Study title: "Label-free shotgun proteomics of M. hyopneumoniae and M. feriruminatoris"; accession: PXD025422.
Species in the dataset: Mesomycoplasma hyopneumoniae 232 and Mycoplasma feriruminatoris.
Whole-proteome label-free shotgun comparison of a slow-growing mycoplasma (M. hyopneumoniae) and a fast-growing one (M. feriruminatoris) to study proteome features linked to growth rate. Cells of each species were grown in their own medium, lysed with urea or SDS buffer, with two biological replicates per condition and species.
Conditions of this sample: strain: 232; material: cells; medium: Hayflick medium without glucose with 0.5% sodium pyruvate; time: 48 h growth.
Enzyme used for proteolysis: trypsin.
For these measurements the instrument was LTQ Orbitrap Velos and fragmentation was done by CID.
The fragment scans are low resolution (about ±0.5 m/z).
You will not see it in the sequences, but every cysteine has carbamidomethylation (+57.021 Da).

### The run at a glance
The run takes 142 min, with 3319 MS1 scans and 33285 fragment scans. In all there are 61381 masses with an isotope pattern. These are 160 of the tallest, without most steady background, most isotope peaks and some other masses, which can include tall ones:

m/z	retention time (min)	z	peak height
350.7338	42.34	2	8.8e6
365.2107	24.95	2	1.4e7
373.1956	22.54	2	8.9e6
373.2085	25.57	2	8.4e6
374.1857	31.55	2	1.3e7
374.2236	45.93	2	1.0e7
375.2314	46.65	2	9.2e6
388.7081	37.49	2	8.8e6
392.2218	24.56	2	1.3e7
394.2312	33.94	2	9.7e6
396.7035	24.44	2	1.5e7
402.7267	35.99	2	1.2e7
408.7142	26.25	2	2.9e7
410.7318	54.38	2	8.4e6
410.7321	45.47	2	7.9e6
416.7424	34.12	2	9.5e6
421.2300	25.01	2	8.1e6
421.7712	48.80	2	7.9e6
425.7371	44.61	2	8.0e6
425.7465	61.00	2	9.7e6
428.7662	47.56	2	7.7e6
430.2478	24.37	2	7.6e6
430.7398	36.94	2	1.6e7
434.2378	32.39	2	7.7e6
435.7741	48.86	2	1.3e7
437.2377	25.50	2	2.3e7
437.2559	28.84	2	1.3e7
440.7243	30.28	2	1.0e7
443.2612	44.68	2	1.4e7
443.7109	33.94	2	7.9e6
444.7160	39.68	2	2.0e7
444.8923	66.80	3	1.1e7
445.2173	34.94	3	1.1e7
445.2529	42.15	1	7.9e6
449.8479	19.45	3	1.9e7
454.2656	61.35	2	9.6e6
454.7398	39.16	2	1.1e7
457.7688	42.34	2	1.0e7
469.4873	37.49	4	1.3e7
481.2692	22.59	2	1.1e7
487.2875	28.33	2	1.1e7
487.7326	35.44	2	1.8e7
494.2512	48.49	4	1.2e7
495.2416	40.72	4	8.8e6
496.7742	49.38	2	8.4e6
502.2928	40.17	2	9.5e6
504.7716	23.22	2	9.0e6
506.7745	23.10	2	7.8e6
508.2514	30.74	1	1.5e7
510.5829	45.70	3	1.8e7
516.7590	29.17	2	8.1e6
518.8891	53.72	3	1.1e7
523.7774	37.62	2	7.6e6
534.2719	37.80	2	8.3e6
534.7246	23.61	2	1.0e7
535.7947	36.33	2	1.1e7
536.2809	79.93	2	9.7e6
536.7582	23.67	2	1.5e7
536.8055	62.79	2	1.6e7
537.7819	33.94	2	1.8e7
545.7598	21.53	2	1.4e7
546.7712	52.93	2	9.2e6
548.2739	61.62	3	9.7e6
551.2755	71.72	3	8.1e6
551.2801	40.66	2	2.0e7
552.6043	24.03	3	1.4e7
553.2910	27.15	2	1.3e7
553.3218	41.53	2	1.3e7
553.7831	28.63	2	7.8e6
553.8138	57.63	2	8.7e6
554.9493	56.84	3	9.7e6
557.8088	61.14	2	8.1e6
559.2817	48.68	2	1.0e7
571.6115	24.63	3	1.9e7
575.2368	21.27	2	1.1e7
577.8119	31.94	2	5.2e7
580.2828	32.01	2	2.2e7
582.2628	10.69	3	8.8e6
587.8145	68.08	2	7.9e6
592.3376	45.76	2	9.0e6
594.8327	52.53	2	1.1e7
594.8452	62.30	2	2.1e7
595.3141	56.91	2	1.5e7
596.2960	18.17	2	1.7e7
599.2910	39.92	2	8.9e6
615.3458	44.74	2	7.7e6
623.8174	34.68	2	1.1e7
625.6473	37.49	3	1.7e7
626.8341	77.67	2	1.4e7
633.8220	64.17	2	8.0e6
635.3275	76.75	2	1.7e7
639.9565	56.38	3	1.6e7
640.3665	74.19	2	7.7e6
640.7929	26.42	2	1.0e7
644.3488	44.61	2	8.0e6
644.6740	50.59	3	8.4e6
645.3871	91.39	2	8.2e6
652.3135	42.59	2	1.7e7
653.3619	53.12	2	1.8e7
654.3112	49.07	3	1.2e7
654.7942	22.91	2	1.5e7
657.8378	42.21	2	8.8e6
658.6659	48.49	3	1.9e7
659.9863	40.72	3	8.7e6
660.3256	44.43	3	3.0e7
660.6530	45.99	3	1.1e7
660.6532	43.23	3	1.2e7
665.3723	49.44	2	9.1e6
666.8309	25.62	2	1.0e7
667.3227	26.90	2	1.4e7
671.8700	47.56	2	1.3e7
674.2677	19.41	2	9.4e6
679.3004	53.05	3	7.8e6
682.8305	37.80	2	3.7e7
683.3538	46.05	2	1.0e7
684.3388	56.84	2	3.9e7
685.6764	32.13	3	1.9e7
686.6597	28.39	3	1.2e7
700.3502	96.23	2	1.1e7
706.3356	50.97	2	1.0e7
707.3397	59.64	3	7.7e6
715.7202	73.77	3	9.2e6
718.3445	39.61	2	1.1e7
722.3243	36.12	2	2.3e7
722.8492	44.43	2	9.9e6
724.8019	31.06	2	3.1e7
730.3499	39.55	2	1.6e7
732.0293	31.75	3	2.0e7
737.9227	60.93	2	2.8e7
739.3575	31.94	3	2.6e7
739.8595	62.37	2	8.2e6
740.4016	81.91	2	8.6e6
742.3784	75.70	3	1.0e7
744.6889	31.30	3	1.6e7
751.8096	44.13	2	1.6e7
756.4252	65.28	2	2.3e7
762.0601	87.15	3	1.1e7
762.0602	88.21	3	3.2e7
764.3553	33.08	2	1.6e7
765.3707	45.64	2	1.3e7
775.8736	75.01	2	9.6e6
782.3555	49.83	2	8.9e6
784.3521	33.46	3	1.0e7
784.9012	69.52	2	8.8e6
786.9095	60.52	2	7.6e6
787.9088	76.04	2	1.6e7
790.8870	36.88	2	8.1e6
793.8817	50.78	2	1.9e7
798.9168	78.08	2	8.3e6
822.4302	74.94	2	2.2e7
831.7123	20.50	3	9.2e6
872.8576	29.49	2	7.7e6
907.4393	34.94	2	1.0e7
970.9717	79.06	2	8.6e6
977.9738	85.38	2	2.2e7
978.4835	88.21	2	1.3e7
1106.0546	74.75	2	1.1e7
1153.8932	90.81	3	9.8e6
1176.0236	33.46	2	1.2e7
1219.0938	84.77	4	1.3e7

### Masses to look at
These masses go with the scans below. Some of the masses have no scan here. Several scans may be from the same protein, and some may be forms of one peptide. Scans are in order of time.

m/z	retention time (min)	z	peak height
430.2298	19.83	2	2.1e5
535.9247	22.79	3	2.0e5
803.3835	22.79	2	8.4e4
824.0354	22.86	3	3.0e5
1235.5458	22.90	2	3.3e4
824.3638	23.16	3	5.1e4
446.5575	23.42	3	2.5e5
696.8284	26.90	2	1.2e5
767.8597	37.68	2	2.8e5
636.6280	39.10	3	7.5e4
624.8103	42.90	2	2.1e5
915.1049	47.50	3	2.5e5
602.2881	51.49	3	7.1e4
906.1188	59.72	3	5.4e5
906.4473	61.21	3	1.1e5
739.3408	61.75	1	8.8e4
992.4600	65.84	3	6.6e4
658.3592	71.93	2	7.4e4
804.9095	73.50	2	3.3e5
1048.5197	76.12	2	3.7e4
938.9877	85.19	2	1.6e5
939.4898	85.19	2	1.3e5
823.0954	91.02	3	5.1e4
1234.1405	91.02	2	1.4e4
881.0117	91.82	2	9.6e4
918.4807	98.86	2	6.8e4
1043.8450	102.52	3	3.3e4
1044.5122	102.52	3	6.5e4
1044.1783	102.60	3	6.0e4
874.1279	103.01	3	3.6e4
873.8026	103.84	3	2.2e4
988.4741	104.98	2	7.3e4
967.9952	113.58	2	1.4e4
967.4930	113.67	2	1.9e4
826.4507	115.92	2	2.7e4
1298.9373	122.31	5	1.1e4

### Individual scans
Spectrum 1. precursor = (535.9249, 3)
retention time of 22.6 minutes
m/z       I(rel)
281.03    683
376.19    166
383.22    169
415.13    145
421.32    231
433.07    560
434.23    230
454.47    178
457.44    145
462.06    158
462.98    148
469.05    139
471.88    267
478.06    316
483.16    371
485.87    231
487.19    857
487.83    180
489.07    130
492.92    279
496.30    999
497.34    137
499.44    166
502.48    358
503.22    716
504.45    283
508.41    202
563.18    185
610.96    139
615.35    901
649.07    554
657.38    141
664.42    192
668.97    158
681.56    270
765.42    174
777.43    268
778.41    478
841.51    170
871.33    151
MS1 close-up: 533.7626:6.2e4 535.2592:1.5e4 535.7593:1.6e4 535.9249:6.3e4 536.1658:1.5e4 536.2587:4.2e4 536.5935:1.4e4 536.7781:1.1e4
Rank 1: KGQDVSPETTEAESK
Estimated confidence: good, 90%
Lower-ranked matches: none
From: P95 outer membrane protein (P95, Q601C2, Mesomycoplasma hyopneumoniae)
Identified fragments: 383.22 [y7(2+)] | 421.32 [b8(2+)] | 434.23 [y4] | 471.88 [b9(2+)] | 496.30 [y9(2+)] | 563.18 [y5] | 615.35 [b6] | 664.42 [y6] | 765.42 [y7] | 841.51 [b8]

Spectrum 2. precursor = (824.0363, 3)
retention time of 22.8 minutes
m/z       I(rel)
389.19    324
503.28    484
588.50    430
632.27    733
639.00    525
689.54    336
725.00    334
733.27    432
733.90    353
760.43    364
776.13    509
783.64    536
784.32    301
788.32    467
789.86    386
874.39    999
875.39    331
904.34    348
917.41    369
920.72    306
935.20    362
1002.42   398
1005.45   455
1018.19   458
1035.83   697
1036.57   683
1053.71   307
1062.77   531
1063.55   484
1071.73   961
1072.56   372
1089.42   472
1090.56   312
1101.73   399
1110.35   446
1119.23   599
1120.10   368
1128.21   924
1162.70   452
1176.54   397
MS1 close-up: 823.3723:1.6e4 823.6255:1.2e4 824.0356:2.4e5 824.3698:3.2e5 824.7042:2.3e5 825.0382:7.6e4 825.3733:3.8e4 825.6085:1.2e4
Rank 1: SQLASDSSQTSTTSSQNQENNQK
Estimated confidence: firm, 99%
Lower-ranked matches: none
From: P95 outer membrane protein (P95, Q601C2, Mesomycoplasma hyopneumoniae)
Identified fragments: 389.19 [y3] | 503.28 [y4] | 632.27 [y5] | 733.27 [y13(2+)] | 760.43 [y6] | 784.32 [y14(2+)] | 874.39 [y7] | 875.39 [y7+i] | 904.34 [b9] | 935.20 [y17(2+)] | 1002.42 [y8] | 1005.45 [b10] | 1035.83 [y19(2+)] | 1071.73 [y20(2+)] | 1089.42 [y9] | 1090.56 [y9+i] | 1128.21 [y21(2+)] | 1162.70 [b22(2+)] | 1176.54 [y10]

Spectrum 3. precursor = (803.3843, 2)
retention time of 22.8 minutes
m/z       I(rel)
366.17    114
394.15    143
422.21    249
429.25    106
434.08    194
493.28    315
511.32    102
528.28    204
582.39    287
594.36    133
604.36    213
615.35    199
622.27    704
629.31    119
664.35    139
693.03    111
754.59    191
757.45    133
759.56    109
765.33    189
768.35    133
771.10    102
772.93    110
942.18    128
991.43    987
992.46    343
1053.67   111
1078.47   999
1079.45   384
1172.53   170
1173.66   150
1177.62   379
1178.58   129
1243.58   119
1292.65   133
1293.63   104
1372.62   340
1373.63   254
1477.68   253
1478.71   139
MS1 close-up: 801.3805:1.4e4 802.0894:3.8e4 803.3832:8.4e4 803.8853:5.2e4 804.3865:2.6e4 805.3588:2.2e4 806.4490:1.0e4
The same neutral mass as scan 1, at another charge and at about the same time. Recurring here: that scan's b6, y4, y6 and y7.
Rank 1: KGQDVSPETTEAESK
Estimated confidence: firm, 99%
Lower-ranked matches: none
From: P95 outer membrane protein (P95, Q601C2, Mesomycoplasma hyopneumoniae)
Identified fragments: 429.25 [b4] | 434.08 [y4] | 511.32 [b5-NH3] | 528.28 [b5] | 615.35 [b6] | 622.27 [b12(2+)] | 664.35 [y6] | 765.33 [y7] | 991.43 [y9] | 992.46 [y9+i] | 1078.47 [y10] | 1079.45 [y10+i] | 1172.53 [b11] | 1173.66 [b11+i] | 1177.62 [y11] | 1178.58 [y11+i] | 1243.58 [b12] | 1292.65 [y12] | 1293.63 [y12+i] | 1372.62 [b13] | 1373.63 [b13+i] | 1477.68 [y14] | 1478.71 [y14+i]

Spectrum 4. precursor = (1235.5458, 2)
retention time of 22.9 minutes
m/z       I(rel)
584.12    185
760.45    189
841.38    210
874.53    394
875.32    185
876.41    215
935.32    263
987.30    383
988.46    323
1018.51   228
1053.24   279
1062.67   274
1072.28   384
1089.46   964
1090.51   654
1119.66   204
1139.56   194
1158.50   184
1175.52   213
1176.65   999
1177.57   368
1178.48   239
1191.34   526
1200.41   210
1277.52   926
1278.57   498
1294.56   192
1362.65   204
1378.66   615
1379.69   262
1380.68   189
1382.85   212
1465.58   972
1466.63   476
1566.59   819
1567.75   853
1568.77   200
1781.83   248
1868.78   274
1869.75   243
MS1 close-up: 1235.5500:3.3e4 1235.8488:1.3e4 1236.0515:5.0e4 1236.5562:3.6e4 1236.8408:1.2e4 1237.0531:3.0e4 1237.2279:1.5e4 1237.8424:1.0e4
Same neutral mass as scan 2, at another charge and at about the same time. Shared peaks include scan 2's y6, y7, y9, y10 and y17(2+).
Rank 1: SQLASDSSQTSTTSSQNQENNQK
Estimated confidence: good, 90%
Lower-ranked matches: none
From: P95 outer membrane protein (P95, Q601C2, Mesomycoplasma hyopneumoniae)
Identified fragments: 584.12 [b6-H2O] | 760.45 [y6] | 874.53 [y7] | 876.41 [a9] | 935.32 [y17(2+)] | 987.30 [b10-H2O] | 1062.67 [y20-H2O(2+)] | 1089.46 [y9] | 1090.51 [y9+i] | 1158.50 [y10-H2O] | 1175.52 [b12-H2O] | 1176.65 [y10] | 1177.57 [y10+i] | 1277.52 [y11] | 1278.57 [y11+i] | 1294.56 [b13] | 1378.66 [y12] | 1379.69 [y12+i] | 1465.58 [y13] | 1466.63 [y13+i] | 1566.59 [y14] | 1567.75 [y14+i] | 1781.83 [y16] | 1868.78 [y17] | 1869.75 [y17+i]

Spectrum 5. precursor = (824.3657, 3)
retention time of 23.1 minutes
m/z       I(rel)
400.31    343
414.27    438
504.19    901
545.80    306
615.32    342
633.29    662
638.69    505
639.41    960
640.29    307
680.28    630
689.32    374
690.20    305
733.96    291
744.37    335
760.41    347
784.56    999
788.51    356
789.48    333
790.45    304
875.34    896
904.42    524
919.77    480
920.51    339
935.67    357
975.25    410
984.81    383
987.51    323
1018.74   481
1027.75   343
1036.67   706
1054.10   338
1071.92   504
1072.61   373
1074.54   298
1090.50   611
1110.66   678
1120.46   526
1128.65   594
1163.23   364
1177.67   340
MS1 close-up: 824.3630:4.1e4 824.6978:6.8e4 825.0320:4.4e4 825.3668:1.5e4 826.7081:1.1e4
Rank 1: SQLASDSSQTSTTSSQNQEN[+0.9840]NQK
Estimated confidence: speculative, 35%
Lower-ranked matches: SQLASDSSQTSTTSSQNQENN[+0.9840]QK - speculative, 30%; SQLASDSSQTSTTSSQNQENNQ[+0.9840]K - speculative, 20%; SQLASDSSQTSTTSSQN[+0.9840]QENNQK - speculative, 10%
Positional isomers that this scan does not fully resolve.
From: P95 outer membrane protein (P95, Q601C2, Mesomycoplasma hyopneumoniae)
Identified fragments under the best match: 400.31 [b4] | 504.19 [y4] | 633.29 [y5] | 689.32 [b7] | 733.96 [y13(2+)] | 784.56 [y14(2+)] | 875.34 [y7] | 904.42 [b9] | 919.77 [b18(2+)] | 935.67 [y17(2+)] | 1036.67 [y19(2+)] | 1071.92 [y20(2+)] | 1074.54 [b11-H2O] | 1090.50 [y9] | 1128.65 [y21(2+)] | 1163.23 [b22(2+)]

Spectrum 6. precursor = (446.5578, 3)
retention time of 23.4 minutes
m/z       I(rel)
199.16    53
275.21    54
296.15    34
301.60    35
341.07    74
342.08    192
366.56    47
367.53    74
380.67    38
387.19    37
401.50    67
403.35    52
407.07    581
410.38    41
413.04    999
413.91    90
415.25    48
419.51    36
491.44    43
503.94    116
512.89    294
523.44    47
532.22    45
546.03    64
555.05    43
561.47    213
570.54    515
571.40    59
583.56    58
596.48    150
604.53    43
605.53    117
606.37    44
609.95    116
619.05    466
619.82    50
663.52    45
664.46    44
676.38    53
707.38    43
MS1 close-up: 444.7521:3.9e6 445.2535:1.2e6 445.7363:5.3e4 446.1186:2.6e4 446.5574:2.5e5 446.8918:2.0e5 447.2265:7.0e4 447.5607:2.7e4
Rank 1: TPDFKEESEKK
Estimated confidence: good, 90%
Lower-ranked matches: none
From: P95 outer membrane protein (P95, Q601C2, Mesomycoplasma hyopneumoniae)
Identified fragments: 199.16 [b2] | 275.21 [y2] | 296.15 [b3-H2O] | 413.04 [y10(3+)] | 503.94 [y8-H2O(2+)] | 512.89 [y8(2+)] | 532.22 [b9(2+)] | 561.47 [y9-H2O(2+)] | 570.54 [y9(2+)] | 596.48 [b10(2+)] | 609.95 [y10-H2O(2+)] | 619.05 [y10(2+)]

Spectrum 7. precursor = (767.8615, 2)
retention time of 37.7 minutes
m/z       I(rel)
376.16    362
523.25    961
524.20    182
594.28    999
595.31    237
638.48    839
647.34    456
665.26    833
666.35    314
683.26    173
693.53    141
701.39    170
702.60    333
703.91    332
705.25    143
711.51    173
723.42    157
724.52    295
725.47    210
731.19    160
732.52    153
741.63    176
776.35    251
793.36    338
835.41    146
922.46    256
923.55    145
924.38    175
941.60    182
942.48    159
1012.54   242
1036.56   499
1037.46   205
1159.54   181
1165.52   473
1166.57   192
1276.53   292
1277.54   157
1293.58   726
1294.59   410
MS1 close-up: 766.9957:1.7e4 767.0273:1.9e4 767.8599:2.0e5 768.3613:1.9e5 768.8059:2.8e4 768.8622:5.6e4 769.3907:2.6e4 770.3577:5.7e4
Rank 1: LQQENEQAAFNDK
Estimated confidence: firm, 99%
Lower-ranked matches: none
From: P95 outer membrane protein (P95, Q601C2, Mesomycoplasma hyopneumoniae)
Identified fragments: 376.16 [y3] | 523.25 [y4] | 524.20 [y4+i] | 594.28 [y5] | 647.34 [y11(2+)] | 665.26 [y6] | 666.35 [y6+i] | 711.51 [y12(2+)] | 776.35 [y7-NH3] | 793.36 [y7] | 922.46 [y8] | 923.55 [y8+i] | 924.38 [b8-NH3] | 1012.54 [b9] | 1036.56 [y9] | 1037.46 [y9+i] | 1159.54 [b10] | 1165.52 [y10] | 1166.57 [y10+i] | 1276.53 [y11-NH3] | 1277.54 [y11-NH3+i] | 1293.58 [y11] | 1294.59 [y11+i]

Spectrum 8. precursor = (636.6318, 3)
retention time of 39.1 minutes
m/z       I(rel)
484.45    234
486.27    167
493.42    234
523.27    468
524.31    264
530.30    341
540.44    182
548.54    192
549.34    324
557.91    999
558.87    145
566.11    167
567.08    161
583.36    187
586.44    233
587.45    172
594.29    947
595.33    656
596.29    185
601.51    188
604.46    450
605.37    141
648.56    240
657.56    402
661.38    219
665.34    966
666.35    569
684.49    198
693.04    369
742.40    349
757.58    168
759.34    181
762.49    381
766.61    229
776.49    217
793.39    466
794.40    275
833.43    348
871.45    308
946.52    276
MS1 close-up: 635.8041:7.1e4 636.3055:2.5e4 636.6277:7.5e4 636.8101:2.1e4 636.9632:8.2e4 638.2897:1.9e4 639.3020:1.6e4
Rank 1: TDRLQQENEQAAFNDK isolated at M+1
Estimated confidence: tentative, 55%
Lower-ranked matches: TDRLQQENEQAAFN[+0.9840]DK - speculative, 10%; TDRLQQEN[+0.9840]EQAAFNDK - speculative, 10%; TDRLQQENEQ[+0.9840]AAFNDK - speculative, 10%; something else - speculative, 15%
From: P95 outer membrane protein (P95, Q601C2, Mesomycoplasma hyopneumoniae)
Identified fragments under the best match: 484.45 [b8-H2O(2+)] | 486.27 [b4] | 493.42 [b8(2+)] | 523.27 [y4] | 557.91 [b9(2+)] | 583.36 [y10(2+)] | 594.29 [y5] | 657.56 [b11(2+)] | 665.34 [y6] | 693.04 [b12(2+)] | 742.40 [b6] | 757.58 [b13-H2O(2+)] | 766.61 [b13(2+)] | 793.39 [y7] | 794.40 [y7+i] | 871.45 [b7]

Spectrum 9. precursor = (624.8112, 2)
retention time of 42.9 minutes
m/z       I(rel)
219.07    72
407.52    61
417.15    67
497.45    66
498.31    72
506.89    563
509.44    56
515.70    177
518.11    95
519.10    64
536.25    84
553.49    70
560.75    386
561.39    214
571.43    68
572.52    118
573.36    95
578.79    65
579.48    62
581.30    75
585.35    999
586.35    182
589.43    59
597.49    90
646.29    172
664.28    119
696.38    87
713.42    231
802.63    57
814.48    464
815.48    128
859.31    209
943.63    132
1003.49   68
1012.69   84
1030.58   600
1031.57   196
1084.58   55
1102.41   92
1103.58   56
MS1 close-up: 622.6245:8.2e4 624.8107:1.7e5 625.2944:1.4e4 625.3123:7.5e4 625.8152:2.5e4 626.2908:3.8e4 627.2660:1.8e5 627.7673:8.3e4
Rank 1: SMSETQPELVK
Estimated confidence: firm, 99%
Lower-ranked matches: none
From: P95 outer membrane protein (P95, Q601C2, Mesomycoplasma hyopneumoniae)
Identified fragments: 219.07 [b2] | 417.15 [b4-H2O] | 506.89 [y9-H2O(2+)] | 515.70 [y9(2+)] | 518.11 [b5-H2O] | 536.25 [b5] | 572.52 [y10-H2O(2+)] | 581.30 [y10(2+)] | 585.35 [y5] | 586.35 [y5+i] | 646.29 [b6-H2O] | 664.28 [b6] | 696.38 [y6-NH3] | 713.42 [y6] | 814.48 [y7] | 815.48 [y7+i] | 943.63 [y8] | 1003.49 [b9] | 1030.58 [y9] | 1031.57 [y9+i] | 1084.58 [b10-H2O] | 1102.41 [b10] | 1103.58 [b10+i]

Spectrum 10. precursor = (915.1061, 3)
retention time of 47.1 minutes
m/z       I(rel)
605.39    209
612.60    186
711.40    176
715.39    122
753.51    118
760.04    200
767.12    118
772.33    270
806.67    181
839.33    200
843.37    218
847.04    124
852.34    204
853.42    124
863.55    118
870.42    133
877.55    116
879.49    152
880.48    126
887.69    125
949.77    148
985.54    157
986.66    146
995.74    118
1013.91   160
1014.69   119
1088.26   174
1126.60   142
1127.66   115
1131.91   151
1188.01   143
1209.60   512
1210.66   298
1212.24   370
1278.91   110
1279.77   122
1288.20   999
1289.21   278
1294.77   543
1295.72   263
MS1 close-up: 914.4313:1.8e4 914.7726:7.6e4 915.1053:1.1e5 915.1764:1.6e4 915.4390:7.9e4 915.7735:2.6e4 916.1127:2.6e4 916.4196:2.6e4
Rank 1: no reliable match

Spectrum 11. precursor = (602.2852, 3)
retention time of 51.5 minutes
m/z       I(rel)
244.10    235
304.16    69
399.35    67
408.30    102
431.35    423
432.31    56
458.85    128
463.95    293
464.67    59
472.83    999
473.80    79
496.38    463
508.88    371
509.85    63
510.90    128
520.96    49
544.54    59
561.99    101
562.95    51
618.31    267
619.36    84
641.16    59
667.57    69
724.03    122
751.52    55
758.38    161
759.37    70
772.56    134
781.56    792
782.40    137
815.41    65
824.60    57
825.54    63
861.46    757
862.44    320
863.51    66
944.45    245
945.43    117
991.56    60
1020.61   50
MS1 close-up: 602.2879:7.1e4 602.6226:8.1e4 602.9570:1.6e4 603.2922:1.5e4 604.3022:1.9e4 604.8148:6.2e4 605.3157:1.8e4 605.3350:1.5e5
Rank 1: FRPDGGQGEPEYLDPK
Estimated confidence: good, 90%
Lower-ranked matches: none
From: DUF31 domain-containing protein (mhp630, Q5ZZS7, Mesomycoplasma hyopneumoniae)
Identified fragments: 244.10 [y2] | 304.16 [b2] | 399.35 [b8-H2O(2+)] | 408.30 [b8(2+)] | 431.35 [y7(2+)] | 463.95 [b9-H2O(2+)] | 472.83 [b9(2+)] | 618.31 [y5-NH3] | 619.36 [y5-NH3+i] | 667.57 [b12(2+)] | 724.03 [b13(2+)] | 751.52 [y14(2+)] | 758.38 [b7] | 759.37 [b7+i] | 772.56 [b14-H2O(2+)] | 781.56 [b14(2+)] | 815.41 [b8] | 861.46 [y7] | 862.44 [y7+i] | 944.45 [b9] | 945.43 [b9+i]

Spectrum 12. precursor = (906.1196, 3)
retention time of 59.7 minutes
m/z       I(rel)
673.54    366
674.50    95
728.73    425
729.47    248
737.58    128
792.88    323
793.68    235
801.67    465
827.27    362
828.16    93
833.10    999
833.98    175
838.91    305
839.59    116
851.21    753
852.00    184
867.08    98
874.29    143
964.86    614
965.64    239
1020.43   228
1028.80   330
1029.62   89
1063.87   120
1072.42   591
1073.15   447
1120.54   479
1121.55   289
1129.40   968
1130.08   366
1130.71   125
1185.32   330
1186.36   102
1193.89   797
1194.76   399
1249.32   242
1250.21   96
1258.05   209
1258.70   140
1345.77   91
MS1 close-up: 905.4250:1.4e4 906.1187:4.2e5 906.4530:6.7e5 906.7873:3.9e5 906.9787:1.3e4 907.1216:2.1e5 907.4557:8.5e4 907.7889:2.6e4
Rank 1: TTQENSQNLVQQPKPEQETEIFK
Estimated confidence: firm, 99%
Lower-ranked matches: none
From: P95 outer membrane protein (P95, Q601C2, Mesomycoplasma hyopneumoniae)
Identified fragments: 673.54 [y11(2+)] | 737.58 [y12(2+)] | 801.67 [y13(2+)] | 851.21 [y14(2+)] | 964.86 [y16(2+)] | 1028.80 [y17(2+)] | 1072.42 [y18(2+)] | 1120.54 [y9] | 1121.55 [y9+i] | 1129.40 [y19(2+)] | 1193.89 [y20(2+)] | 1258.05 [y21(2+)] | 1345.77 [y11]

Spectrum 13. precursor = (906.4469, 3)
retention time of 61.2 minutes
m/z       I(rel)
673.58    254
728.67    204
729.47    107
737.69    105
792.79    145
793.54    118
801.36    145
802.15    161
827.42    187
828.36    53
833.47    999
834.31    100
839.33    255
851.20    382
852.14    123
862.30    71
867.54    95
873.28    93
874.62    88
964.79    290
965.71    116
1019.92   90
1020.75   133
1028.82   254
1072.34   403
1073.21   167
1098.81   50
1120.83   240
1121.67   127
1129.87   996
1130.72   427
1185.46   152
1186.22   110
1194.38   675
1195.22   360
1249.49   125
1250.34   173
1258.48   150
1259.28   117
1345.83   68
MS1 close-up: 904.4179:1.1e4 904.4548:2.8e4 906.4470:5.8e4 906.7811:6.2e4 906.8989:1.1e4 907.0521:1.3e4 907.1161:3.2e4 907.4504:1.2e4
Rank 1: TTQENSQN[+0.9840]LVQQPKPEQETEIFK
Estimated confidence: speculative, 30%
Lower-ranked matches: TTQEN[+0.9840]SQNLVQQPKPEQETEIFK - speculative, 25%; TTQENSQ[+0.9840]NLVQQPKPEQETEIFK - speculative, 10%; TTQENSQNLVQQ[+0.9840]PKPEQETEIFK - speculative, 10%; something else - speculative, 25%
Positional isomers that this scan does not fully resolve.
From: P95 outer membrane protein (P95, Q601C2, Mesomycoplasma hyopneumoniae), if the peptide is right
Identified fragments under the best match: 673.58 [y11(2+)] | 737.69 [y12(2+)] | 801.36 [y13(2+)] | 851.20 [y14(2+)] | 1072.34 [y18(2+)] | 1129.87 [y19(2+)] | 1194.38 [y20(2+)] | 1258.48 [y21(2+)] | 1345.83 [y11]

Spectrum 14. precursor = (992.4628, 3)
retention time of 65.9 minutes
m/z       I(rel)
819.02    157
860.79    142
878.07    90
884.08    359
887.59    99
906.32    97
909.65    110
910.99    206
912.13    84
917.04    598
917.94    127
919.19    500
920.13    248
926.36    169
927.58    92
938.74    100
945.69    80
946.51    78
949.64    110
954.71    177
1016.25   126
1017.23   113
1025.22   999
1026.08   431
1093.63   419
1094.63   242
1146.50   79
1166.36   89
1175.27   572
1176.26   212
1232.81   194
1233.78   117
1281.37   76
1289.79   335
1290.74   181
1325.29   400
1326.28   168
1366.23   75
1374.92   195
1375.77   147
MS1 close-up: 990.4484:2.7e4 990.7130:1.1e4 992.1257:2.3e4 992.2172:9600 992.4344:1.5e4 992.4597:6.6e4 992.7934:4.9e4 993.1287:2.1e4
Rank 1: LLVANDYHPDSIYGRDEEAYNSYNR isolated at M+1
Estimated confidence: good, 85%
Lower-ranked matches: something else - speculative, 15%
From: DUF31 domain-containing protein (mhp630, Q5ZZS7, Mesomycoplasma hyopneumoniae)
Identified fragments: 819.02 [y13(2+)] | 884.08 [y22(3+)] | 887.59 [y7] | 917.04 [y23(3+)] | 919.19 [y15(2+)] | 926.36 [b8] | 954.71 [y24(3+)] | 1016.25 [y8 or y17-H2O(2+)] | 1025.22 [y17(2+)] | 1093.63 [y18(2+)] | 1175.27 [y19(2+)] | 1232.81 [y20(2+)] | 1281.37 [y21-NH3(2+)] | 1289.79 [y21(2+)] | 1325.29 [y22(2+)] | 1374.92 [y23(2+)]

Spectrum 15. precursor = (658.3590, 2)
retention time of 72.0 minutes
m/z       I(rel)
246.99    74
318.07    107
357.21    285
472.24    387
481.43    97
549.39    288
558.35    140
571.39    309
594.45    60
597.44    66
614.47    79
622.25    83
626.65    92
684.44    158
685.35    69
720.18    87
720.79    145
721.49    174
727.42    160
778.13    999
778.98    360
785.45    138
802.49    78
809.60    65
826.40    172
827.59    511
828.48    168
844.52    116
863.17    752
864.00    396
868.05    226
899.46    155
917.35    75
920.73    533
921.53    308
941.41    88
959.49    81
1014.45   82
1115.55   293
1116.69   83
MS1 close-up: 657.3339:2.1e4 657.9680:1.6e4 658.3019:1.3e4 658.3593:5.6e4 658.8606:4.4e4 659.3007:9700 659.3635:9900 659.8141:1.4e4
Rank 1: SLTDNTLVDPLK
Estimated confidence: firm, 99%
Lower-ranked matches: none
From: Lipoprotein (mhp345, Q600V9, Mesomycoplasma hyopneumoniae)
Identified fragments: 357.21 [y3] | 472.24 [y4] | 549.39 [y10-H2O(2+)] | 558.35 [y10(2+)] | 571.39 [y5] | 684.44 [y6] | 685.35 [y6+i] | 727.42 [b7-H2O] | 785.45 [y7] | 826.40 [b8-H2O] | 844.52 [b8] | 899.46 [y8] | 941.41 [b9-H2O] | 959.49 [b9] | 1014.45 [y9] | 1115.55 [y10] | 1116.69 [y10+i]

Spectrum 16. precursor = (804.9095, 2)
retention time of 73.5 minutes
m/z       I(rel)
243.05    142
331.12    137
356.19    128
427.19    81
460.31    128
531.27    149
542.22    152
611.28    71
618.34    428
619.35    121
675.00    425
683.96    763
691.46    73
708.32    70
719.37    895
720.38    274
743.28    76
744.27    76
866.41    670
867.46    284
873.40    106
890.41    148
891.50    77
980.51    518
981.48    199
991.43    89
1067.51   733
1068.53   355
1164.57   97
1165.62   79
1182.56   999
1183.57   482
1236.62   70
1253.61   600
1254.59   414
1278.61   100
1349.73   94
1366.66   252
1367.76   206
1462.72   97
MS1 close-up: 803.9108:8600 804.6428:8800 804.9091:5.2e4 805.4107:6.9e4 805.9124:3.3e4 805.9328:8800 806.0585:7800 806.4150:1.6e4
Rank 1: LELADSNFTSAEALK
Estimated confidence: firm, 99%
Lower-ranked matches: none
From: P95 outer membrane protein (P95, Q601C2, Mesomycoplasma hyopneumoniae)
Identified fragments: 243.05 [b2] | 331.12 [y3] | 356.19 [b3] | 427.19 [b4] | 460.31 [y4] | 531.27 [y5] | 542.22 [b5] | 611.28 [b6-H2O] | 618.34 [y6] | 619.35 [y6+i] | 675.00 [y13-H2O(2+)] | 683.96 [y13(2+)] | 719.37 [y7] | 720.38 [y7+i] | 743.28 [b7] | 866.41 [y8] | 867.46 [y8+i] | 873.40 [b8-NH3] | 890.41 [b8] | 891.50 [b8+i] | 980.51 [y9] | 981.48 [y9+i] | 991.43 [b9] | 1067.51 [y10] | 1068.53 [y10+i] | 1164.57 [y11-H2O] | 1165.62 [y11-H2O+i] | 1182.56 [y11] | 1183.57 [y11+i] | 1236.62 [y12-NH3] | 1253.61 [y12] | 1254.59 [y12+i] | 1278.61 [b12] | 1349.73 [b13 or y13-NH3] | 1366.66 [y13] | 1367.76 [y13+i] | 1462.72 [b14]

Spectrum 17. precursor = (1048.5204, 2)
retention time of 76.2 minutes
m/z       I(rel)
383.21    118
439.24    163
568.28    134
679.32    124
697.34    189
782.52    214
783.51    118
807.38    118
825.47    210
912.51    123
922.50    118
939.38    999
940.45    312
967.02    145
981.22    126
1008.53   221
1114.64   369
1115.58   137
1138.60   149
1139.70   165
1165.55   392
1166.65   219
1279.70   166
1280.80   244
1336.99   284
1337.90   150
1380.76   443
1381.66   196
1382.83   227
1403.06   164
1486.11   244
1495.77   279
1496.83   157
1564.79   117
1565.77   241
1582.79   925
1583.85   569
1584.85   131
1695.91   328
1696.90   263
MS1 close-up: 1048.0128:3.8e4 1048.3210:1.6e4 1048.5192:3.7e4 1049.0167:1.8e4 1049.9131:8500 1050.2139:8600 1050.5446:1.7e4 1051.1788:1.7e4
Rank 1: QGTIISDTNLLNEQEYEK isolated at M+1
Estimated confidence: firm, 99%
Lower-ranked matches: none
From: DUF31 domain-containing protein (mhp630, Q5ZZS7, Mesomycoplasma hyopneumoniae)
Identified fragments: 383.21 [b4-NH3] | 439.24 [y3] | 568.28 [y4] | 679.32 [y5-NH3] | 697.34 [b7-H2O] | 807.38 [y6-H2O] | 825.47 [y6] | 912.51 [b9-H2O] | 922.50 [y7-NH3] | 939.38 [y7] | 940.45 [y7+i] | 1138.60 [b11-H2O] | 1139.70 [b11-NH3] | 1165.55 [y9] | 1166.65 [y9+i] | 1279.70 [y10] | 1380.76 [y11] | 1381.66 [y11+i] | 1382.83 [b13-NH3] | 1495.77 [y12] | 1496.83 [y12+i] | 1564.79 [y13-H2O] | 1565.77 [y13-NH3] | 1582.79 [y13] | 1583.85 [y13+i] | 1695.91 [y14] | 1696.90 [y14+i]

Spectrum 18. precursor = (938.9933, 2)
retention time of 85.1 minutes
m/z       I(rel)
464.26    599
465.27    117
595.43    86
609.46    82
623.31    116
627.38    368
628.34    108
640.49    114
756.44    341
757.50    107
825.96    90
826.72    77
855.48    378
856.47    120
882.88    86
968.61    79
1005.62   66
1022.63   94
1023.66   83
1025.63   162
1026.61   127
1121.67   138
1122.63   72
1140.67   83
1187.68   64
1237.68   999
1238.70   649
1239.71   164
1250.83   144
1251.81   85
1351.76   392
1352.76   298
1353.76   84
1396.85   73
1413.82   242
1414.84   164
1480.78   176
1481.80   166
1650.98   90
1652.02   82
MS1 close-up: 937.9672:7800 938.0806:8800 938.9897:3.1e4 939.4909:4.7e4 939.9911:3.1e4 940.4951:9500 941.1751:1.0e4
Rank 1: IIGLENPDGLVEYPYGK
Estimated confidence: firm, 99%
Lower-ranked matches: none
From: DUF31 domain-containing protein (mhp630, Q5ZZS7, Mesomycoplasma hyopneumoniae)
Identified fragments: 464.26 [y4] | 465.27 [y4+i] | 609.46 [y5-H2O] | 623.31 [b6-NH3] | 627.38 [y5] | 628.34 [y5+i] | 640.49 [b6] | 756.44 [y6] | 757.50 [y6+i] | 825.96 [y15(2+)] | 855.48 [y7] | 856.47 [y7+i] | 968.61 [y8] | 1005.62 [b10-NH3] | 1022.63 [b10] | 1025.63 [y9] | 1026.61 [y9+i] | 1121.67 [b11] | 1140.67 [y10] | 1237.68 [y11] | 1238.70 [y11+i] | 1250.83 [b12] | 1251.81 [b12+i] | 1351.76 [y12] | 1352.76 [y12+i] | 1396.85 [b13-NH3] | 1413.82 [b13] | 1414.84 [b13+i] | 1480.78 [y13] | 1481.80 [y13+i] | 1650.98 [y15] | 1652.02 [y15+i]

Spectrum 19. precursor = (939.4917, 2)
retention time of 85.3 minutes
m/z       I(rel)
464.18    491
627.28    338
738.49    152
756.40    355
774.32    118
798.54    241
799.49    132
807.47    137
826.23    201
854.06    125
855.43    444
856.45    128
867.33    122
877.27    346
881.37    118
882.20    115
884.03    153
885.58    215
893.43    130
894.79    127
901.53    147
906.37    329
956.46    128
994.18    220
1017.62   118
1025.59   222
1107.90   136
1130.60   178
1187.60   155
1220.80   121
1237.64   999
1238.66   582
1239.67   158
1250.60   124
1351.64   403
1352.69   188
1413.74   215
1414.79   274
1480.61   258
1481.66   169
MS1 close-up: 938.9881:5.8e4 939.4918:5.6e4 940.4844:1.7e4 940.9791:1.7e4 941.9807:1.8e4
Rank 1: IIGLENPDGLVEYPYGK isolated at M+1
Estimated confidence: firm, 99%
Lower-ranked matches: none
From: DUF31 domain-containing protein (mhp630, Q5ZZS7, Mesomycoplasma hyopneumoniae)
Identified fragments: 464.18 [y4] | 627.28 [y5] | 756.40 [y6] | 826.23 [y15(2+)] | 855.43 [y7] | 856.45 [y7+i] | 1025.59 [y9] | 1237.64 [y11] | 1238.66 [y11+i] | 1250.60 [b12] | 1351.64 [y12] | 1352.69 [y12+i] | 1413.74 [b13] | 1480.61 [y13] | 1481.66 [y13+i]

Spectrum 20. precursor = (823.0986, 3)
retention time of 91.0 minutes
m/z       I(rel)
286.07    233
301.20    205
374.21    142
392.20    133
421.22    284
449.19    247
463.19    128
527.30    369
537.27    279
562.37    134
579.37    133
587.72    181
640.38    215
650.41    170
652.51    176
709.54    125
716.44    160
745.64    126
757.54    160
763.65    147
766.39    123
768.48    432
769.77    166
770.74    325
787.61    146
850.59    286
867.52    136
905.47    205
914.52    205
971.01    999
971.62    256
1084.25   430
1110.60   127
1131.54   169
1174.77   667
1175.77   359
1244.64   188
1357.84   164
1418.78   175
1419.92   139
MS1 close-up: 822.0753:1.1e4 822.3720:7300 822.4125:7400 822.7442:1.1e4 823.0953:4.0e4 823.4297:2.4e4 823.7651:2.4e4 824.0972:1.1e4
Rank 1: IVFVANQDDEIIDQVQLPEPGK
Estimated confidence: good, 90%
Lower-ranked matches: none
From: P95 outer membrane protein (P95, Q601C2, Mesomycoplasma hyopneumoniae)
Identified fragments: 301.20 [y3] | 527.30 [y5] | 640.38 [y6] | 768.48 [y7] | 850.59 [b15(2+)] | 867.52 [y8] | 905.47 [b16-H2O(2+)] | 914.52 [b16(2+)] | 971.01 [b17(2+)] | 1084.25 [b19(2+)] | 1110.60 [y10] | 1131.54 [b10] | 1244.64 [b11] | 1357.84 [b12]

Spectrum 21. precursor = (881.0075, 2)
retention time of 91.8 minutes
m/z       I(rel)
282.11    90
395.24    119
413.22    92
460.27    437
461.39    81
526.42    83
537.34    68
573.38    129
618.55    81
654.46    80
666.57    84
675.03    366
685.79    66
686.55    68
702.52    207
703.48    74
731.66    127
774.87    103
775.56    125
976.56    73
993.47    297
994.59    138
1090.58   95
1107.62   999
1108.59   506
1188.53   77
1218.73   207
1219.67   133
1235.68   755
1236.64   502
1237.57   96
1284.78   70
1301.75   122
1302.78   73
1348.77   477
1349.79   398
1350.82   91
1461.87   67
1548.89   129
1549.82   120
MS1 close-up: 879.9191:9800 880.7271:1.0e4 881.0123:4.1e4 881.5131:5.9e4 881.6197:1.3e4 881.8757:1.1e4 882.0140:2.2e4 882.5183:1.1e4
Rank 1: IVSILQNQYEISLIK
Estimated confidence: firm, 99%
Lower-ranked matches: none
From: P95 outer membrane protein (P95, Q601C2, Mesomycoplasma hyopneumoniae)
Identified fragments: 282.11 [b3-H2O] | 395.24 [b4-H2O] | 413.22 [b4] | 460.27 [y4] | 461.39 [y4+i] | 526.42 [b5] | 573.38 [y5] | 618.55 [y10(2+)] | 654.46 [b6] | 675.03 [y11(2+)] | 702.52 [y6] | 703.48 [y6+i] | 731.66 [y12(2+)] | 774.87 [y13(2+)] | 976.56 [y8-NH3] | 993.47 [y8] | 994.59 [y8+i] | 1090.58 [y9-NH3] | 1107.62 [y9] | 1108.59 [y9+i] | 1188.53 [b10] | 1218.73 [y10-NH3] | 1219.67 [y10-NH3+i] | 1235.68 [y10] | 1236.64 [y10+i] | 1284.78 [b11-NH3] | 1301.75 [b11] | 1302.78 [b11+i] | 1348.77 [y11] | 1349.79 [y11+i] | 1461.87 [y12] | 1548.89 [y13] | 1549.82 [y13+i]

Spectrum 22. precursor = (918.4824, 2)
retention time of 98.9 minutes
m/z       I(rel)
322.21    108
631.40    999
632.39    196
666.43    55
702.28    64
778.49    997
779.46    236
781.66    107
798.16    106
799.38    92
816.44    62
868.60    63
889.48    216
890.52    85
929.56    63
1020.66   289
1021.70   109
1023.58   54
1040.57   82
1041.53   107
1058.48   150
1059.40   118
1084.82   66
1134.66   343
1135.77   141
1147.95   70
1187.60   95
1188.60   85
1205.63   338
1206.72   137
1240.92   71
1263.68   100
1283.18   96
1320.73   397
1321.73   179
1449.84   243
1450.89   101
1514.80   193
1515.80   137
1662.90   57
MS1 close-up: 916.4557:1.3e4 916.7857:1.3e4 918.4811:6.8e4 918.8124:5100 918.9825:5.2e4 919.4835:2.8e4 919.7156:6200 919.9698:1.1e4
Rank 1: TTAIEGENIEFPLVFR
Estimated confidence: firm, 99%
Lower-ranked matches: none
From: Lipoprotein (mhp345, Q600V9, Mesomycoplasma hyopneumoniae)
Identified fragments: 322.21 [y2] | 631.40 [y5] | 702.28 [b7] | 778.49 [y6] | 779.46 [y6+i] | 816.44 [b8] | 889.48 [y7-H2O] | 929.56 [b9] | 1020.66 [y8] | 1021.70 [y8+i] | 1040.57 [b10-H2O] | 1041.53 [b10-NH3] | 1058.48 [b10] | 1059.40 [b10+i] | 1134.66 [y9] | 1135.77 [y9+i] | 1187.60 [b11-H2O] | 1205.63 [b11] | 1206.72 [b11+i] | 1263.68 [y10] | 1320.73 [y11] | 1321.73 [y11+i] | 1449.84 [y12] | 1450.89 [y12+i] | 1514.80 [b14] | 1515.80 [b14+i]

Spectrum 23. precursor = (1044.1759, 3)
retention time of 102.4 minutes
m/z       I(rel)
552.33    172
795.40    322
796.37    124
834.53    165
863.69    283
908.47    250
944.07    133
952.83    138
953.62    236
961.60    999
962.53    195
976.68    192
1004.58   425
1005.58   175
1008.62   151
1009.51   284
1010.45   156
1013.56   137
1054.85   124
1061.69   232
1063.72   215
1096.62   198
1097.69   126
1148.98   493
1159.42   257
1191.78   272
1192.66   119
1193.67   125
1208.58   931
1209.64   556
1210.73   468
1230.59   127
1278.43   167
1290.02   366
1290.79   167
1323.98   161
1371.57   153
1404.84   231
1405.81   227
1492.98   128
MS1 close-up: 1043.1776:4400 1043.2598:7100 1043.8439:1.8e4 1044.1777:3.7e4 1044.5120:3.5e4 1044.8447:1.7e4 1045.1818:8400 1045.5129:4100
Rank 1: LAPN[+0.9840]QFYGLGFPVSEGELNSTLNEYQNK
Estimated confidence: speculative, 15%
Lower-ranked matches: LAPNQFYGLGFPVSEGELNSTLNEYQNK isolated at M+1 - speculative, 15%; LAPNQ[+0.9840]FYGLGFPVSEGELNSTLNEYQNK - speculative, 5%; something else - fair, 65%
From: DUF31 domain-containing protein (mhp630, Q5ZZS7, Mesomycoplasma hyopneumoniae), if the peptide is right
Identified fragments under the best match: 552.33 [y4] | 795.40 [y6] | 796.37 [y6+i] | 863.69 [y15(2+)] | 908.47 [y7] | 961.60 [y17(2+)] | 1009.51 [y8] | 1010.45 [y8+i] | 1061.69 [b20(2+)] | 1063.72 [y19(2+)] | 1096.62 [y9] | 1097.69 [y9+i] | 1148.98 [y21(2+)] | 1193.67 [y10-NH3] | 1290.02 [b24(2+)] | 1371.57 [b25(2+)] | 1492.98 [b27(2+)]

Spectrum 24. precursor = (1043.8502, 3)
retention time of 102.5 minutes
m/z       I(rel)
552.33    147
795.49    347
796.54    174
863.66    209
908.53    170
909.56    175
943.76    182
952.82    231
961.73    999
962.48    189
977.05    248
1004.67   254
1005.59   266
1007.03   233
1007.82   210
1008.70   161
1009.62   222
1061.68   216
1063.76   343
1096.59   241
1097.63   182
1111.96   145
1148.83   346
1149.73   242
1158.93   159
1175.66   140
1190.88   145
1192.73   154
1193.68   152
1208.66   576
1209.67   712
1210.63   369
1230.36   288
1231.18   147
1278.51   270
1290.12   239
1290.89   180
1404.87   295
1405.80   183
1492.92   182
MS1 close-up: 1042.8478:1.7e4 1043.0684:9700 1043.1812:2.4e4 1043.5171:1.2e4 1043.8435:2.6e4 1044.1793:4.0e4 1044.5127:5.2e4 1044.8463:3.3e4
Rank 1: LAPNQFYGLGFPVSEGELNSTLNEYQNK
Estimated confidence: good, 90%
Lower-ranked matches: none
From: DUF31 domain-containing protein (mhp630, Q5ZZS7, Mesomycoplasma hyopneumoniae)
Identified fragments: 552.33 [y4] | 795.49 [y6] | 796.54 [y6+i] | 863.66 [y15(2+)] | 908.53 [y7] | 961.73 [y17(2+)] | 1004.67 [b9] | 1009.62 [y8] | 1061.68 [b10] | 1063.76 [y19(2+)] | 1096.59 [y9] | 1097.63 [y9+i] | 1148.83 [y21(2+)] | 1192.73 [y10-H2O] | 1208.66 [b11] | 1230.36 [y22(2+)] | 1290.12 [b24(2+)] | 1404.87 [b13] | 1405.80 [b13+i]

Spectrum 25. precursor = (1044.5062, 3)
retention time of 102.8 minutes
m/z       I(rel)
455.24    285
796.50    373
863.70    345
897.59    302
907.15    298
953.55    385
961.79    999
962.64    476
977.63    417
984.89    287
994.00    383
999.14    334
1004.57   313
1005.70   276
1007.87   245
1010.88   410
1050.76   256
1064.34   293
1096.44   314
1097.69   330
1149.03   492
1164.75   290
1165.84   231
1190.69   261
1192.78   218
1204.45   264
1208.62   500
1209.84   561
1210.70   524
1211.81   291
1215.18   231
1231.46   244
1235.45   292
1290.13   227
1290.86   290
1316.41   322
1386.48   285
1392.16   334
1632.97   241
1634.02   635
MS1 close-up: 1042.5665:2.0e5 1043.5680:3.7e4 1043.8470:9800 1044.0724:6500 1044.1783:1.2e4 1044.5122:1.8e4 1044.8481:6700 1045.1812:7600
Rank 1: LAPNQFYGLGFPVSEGELNSTLN[+0.9840]EYQNK isolated at M+1
Estimated confidence: good, 90%
Lower-ranked matches: none
From: DUF31 domain-containing protein (mhp630, Q5ZZS7, Mesomycoplasma hyopneumoniae)
Identified fragments: 455.24 [y7(2+)] | 796.50 [y6] | 1004.57 [b9] | 1010.88 [y8] | 1064.34 [y19(2+)] | 1097.69 [y9] | 1149.03 [y21(2+)] | 1190.69 [b11-H2O] | 1208.62 [b11] | 1290.13 [b24(2+)]

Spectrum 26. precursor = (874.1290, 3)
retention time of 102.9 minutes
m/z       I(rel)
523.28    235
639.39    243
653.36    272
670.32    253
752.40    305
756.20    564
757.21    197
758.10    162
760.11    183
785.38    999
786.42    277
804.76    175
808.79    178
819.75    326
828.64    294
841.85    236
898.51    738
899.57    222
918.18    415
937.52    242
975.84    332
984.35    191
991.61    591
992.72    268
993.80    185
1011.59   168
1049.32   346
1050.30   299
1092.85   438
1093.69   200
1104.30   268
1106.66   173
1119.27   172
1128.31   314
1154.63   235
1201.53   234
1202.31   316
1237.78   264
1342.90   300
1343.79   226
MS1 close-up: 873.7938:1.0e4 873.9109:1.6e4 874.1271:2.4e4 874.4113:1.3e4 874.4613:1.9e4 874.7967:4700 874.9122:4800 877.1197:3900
Rank 1: no reliable match

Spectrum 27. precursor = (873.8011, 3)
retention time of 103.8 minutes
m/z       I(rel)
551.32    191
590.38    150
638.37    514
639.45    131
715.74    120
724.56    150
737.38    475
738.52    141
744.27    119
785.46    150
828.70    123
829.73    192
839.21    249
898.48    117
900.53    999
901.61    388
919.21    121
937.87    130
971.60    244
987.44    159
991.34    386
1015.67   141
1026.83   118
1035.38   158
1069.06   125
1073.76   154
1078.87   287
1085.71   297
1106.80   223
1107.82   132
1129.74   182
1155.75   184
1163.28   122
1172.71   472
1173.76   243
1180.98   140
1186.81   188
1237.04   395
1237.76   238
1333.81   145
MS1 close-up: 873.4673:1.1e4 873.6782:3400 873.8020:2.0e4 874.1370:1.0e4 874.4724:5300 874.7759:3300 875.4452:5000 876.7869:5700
Rank 1: SFINKPGLTDLFISNAYVSSGFIK isolated at M+1
Estimated confidence: good, 95%
Lower-ranked matches: none
From: DUF31 domain-containing protein (mhp630, Q5ZZS7, Mesomycoplasma hyopneumoniae)
Identified fragments: 551.32 [y5] | 590.38 [b5] | 638.37 [y6] | 639.45 [y6+i] | 737.38 [y7] | 738.52 [y7+i] | 744.27 [b7] | 900.53 [y8] | 901.61 [y8+i] | 971.60 [y9] | 991.34 [b18(2+)] | 1069.06 [b20-H2O(2+)] | 1073.76 [b10] | 1085.71 [y10] | 1106.80 [b21(2+)] | 1172.71 [y11] | 1173.76 [y11+i] | 1186.81 [b11] | 1237.04 [b23(2+)] | 1333.81 [b12]

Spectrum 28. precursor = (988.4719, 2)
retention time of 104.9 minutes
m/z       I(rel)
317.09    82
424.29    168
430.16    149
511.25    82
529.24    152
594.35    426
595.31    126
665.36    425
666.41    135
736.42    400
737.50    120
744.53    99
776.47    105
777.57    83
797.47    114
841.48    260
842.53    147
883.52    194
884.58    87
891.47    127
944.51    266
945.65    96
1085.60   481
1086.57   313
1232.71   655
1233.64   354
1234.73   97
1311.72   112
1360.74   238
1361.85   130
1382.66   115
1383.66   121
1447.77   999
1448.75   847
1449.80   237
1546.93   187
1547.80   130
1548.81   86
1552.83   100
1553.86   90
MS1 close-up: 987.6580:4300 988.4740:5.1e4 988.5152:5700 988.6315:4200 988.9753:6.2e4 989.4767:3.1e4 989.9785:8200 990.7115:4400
Rank 1: SNDLVSQFDSFAAGLNYK
Estimated confidence: firm, 99%
Lower-ranked matches: none
From: P95 outer membrane protein (P95, Q601C2, Mesomycoplasma hyopneumoniae)
Identified fragments: 317.09 [b3] | 424.29 [y3] | 430.16 [b4] | 511.25 [b5-H2O] | 529.24 [b5] | 594.35 [y5] | 595.31 [y5+i] | 665.36 [y6] | 666.41 [y6+i] | 736.42 [y7] | 737.50 [y7+i] | 744.53 [b7] | 883.52 [y8] | 884.58 [y8+i] | 891.47 [b8] | 1085.60 [y10] | 1086.57 [y10+i] | 1232.71 [y11] | 1233.64 [y11+i] | 1311.72 [b12] | 1360.74 [y12] | 1361.85 [y12+i] | 1382.66 [b13] | 1383.66 [b13+i] | 1447.77 [y13] | 1448.75 [y13+i] | 1546.93 [y14] | 1547.80 [y14+i] | 1552.83 [b15] | 1553.86 [b15+i]

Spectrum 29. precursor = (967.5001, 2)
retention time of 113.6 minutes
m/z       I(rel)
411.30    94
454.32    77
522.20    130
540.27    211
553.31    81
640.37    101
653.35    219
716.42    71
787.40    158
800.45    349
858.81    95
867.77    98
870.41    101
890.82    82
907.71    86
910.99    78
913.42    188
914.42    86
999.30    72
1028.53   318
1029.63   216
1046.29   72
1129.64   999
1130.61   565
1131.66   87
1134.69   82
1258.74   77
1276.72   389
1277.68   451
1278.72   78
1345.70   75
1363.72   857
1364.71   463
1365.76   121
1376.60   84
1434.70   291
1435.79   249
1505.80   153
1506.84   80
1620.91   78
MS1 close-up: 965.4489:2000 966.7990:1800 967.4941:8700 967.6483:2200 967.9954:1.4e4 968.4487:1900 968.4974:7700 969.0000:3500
Rank 1: VTLDAASFTDLFIETYK
Estimated confidence: good, 90%
Lower-ranked matches: none
From: P95 outer membrane protein (P95, Q601C2, Mesomycoplasma hyopneumoniae)
Identified fragments: 411.30 [y3 or b4-H2O] | 522.20 [y4-H2O] | 540.27 [y4] | 553.31 [b6-H2O] | 640.37 [b7-H2O] | 653.35 [y5] | 787.40 [b8-H2O] | 800.45 [y6] | 867.77 [y15(2+)] | 913.42 [y7] | 914.42 [y7+i] | 1028.53 [y8] | 1029.63 [y8+i] | 1129.64 [y9] | 1130.61 [y9+i] | 1134.69 [b11] | 1258.74 [y10-H2O] | 1276.72 [y10] | 1345.70 [y11-H2O] | 1363.72 [y11] | 1364.71 [y11+i] | 1434.70 [y12] | 1435.79 [y12+i] | 1505.80 [y13] | 1506.84 [y13+i] | 1620.91 [y14]

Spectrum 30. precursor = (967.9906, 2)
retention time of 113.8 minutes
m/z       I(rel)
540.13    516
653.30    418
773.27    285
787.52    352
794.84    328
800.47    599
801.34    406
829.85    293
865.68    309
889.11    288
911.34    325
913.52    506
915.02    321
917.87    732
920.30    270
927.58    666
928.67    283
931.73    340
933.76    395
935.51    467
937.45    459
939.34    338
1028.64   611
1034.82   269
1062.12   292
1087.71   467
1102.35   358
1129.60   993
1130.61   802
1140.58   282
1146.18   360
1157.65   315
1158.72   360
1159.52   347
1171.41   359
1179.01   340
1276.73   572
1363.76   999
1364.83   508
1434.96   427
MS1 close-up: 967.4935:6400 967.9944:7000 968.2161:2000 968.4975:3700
Rank 1: VTLDAASFTDLFIETYK isolated at M+1
Estimated confidence: firm, 99%
Lower-ranked matches: none
From: P95 outer membrane protein (P95, Q601C2, Mesomycoplasma hyopneumoniae)
Identified fragments: 653.30 [y5] | 800.47 [y6] | 913.52 [y7] | 1028.64 [y8] | 1129.60 [y9] | 1130.61 [y9+i] | 1276.73 [y10] | 1363.76 [y11] | 1364.83 [y11+i] | 1434.96 [y12]

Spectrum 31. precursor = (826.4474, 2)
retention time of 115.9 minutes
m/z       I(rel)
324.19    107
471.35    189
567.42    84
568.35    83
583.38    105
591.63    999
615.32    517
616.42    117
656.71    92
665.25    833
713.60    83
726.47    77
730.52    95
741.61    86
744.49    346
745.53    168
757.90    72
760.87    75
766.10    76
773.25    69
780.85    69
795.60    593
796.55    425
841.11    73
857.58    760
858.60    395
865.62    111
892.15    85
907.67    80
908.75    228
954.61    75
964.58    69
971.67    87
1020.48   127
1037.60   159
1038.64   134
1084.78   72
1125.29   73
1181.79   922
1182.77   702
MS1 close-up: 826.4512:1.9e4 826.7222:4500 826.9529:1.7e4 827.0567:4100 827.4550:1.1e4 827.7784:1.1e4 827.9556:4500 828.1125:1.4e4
Rank 1: [-17.0265]-QIVFPNILEPELEK
Estimated confidence: good, 90%
Lower-ranked matches: none
From: P95 outer membrane protein (P95, Q601C2, Mesomycoplasma hyopneumoniae)
Identified fragments: 324.19 [b3] | 471.35 [b4] | 591.63 [y10(2+)] | 615.32 [y5] | 616.42 [y5+i] | 665.25 [y11(2+)] | 726.47 [y6-H2O] | 744.49 [y6] | 745.53 [y6+i] | 795.60 [b7] | 857.58 [y7] | 858.60 [y7+i] | 908.75 [b8] | 1037.60 [b9] | 1038.64 [b9+i] | 1084.78 [y9] | 1181.79 [y10] | 1182.77 [y10+i]

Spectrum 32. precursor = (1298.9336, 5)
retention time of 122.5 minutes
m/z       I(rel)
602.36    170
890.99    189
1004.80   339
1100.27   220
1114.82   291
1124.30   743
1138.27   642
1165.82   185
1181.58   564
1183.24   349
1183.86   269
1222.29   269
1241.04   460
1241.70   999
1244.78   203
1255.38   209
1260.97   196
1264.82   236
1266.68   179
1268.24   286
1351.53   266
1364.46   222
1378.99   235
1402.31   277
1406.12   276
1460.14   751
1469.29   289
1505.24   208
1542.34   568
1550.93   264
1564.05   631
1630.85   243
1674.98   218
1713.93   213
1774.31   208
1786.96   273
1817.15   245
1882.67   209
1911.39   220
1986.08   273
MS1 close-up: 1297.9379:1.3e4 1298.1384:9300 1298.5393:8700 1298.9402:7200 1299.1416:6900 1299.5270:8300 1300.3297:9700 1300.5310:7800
Rank 1: not identified

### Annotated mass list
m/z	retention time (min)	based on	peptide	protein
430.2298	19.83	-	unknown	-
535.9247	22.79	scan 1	KGQDVSPETTEAESK	P95
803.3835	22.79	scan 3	KGQDVSPETTEAESK	P95
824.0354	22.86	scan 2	SQLASDSSQTSTTSSQNQENNQK	P95
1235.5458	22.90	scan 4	SQLASDSSQTSTTSSQNQENNQK	P95
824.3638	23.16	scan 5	SQLASDSSQTSTTSSQNQEN[+0.9840]NQK (site uncertain)	P95
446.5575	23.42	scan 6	TPDFKEESEKK	P95
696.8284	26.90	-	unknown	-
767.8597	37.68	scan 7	LQQENEQAAFNDK	P95
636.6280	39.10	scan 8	TDRLQQENEQAAFNDK isolated at M+1 (modification uncertain)	P95
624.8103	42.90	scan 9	SMSETQPELVK	P95
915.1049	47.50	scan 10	unknown	-
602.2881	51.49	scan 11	FRPDGGQGEPEYLDPK	mhp630
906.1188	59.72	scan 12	TTQENSQNLVQQPKPEQETEIFK	P95
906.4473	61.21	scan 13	TTQENSQN[+0.9840]LVQQPKPEQETEIFK (only a guess)	P95, if the peptide is right
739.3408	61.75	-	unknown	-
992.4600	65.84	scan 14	LLVANDYHPDSIYGRDEEAYNSYNR isolated at M+1	mhp630
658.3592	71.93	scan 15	SLTDNTLVDPLK	mhp345
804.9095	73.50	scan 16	LELADSNFTSAEALK	P95
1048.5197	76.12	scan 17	QGTIISDTNLLNEQEYEK isolated at M+1	mhp630
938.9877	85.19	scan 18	IIGLENPDGLVEYPYGK	mhp630
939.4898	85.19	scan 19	IIGLENPDGLVEYPYGK isolated at M+1	mhp630
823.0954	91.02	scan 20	IVFVANQDDEIIDQVQLPEPGK	P95
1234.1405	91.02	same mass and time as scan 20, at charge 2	IVFVANQDDEIIDQVQLPEPGK	P95
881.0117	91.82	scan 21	IVSILQNQYEISLIK	P95
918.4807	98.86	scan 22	TTAIEGENIEFPLVFR	mhp345
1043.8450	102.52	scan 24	LAPNQFYGLGFPVSEGELNSTLNEYQNK	mhp630
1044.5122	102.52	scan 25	LAPNQFYGLGFPVSEGELNSTLN[+0.9840]EYQNK isolated at M+1	mhp630
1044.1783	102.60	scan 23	LAPN[+0.9840]QFYGLGFPVSEGELNSTLNEYQNK (only a guess)	mhp630, if the peptide is right
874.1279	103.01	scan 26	unknown	-
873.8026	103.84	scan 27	SFINKPGLTDLFISNAYVSSGFIK isolated at M+1	mhp630
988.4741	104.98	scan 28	SNDLVSQFDSFAAGLNYK	P95
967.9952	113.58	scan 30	VTLDAASFTDLFIETYK isolated at M+1	P95
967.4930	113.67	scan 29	VTLDAASFTDLFIETYK	P95
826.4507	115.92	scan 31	[-17.0265]-QIVFPNILEPELEK	P95
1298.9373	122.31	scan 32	unknown	-

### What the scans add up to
- Scans 1, 2, 3, 4, 5, 6, 7, 8, 9, 12, 16, 20, 21, 28, 29, 30 and 31: 13 peptides of P95 outer membrane protein (P95, Q601C2, Mesomycoplasma hyopneumoniae). These scans cover residues 644-654, 719-749, 767-823, 830-840, 888-910, 965-979, 1056-1084 and 1091-1113 of its 1144 residues. Scan 13 may belong here too.
- Scans 11, 14, 17, 18, 19, 24, 25 and 27: 6 peptides of DUF31 domain-containing protein (mhp630, Q5ZZS7, Mesomycoplasma hyopneumoniae). These scans cover residues 146-162, 270-285, 327-351, 498-543 and 588-611 of its 742 residues. Scan 23 may belong here too.
- Scans 15 and 22: 2 peptides of Lipoprotein (mhp345, Q600V9, Mesomycoplasma hyopneumoniae). These scans cover residues 133-144 and 150-165 of its 210 residues.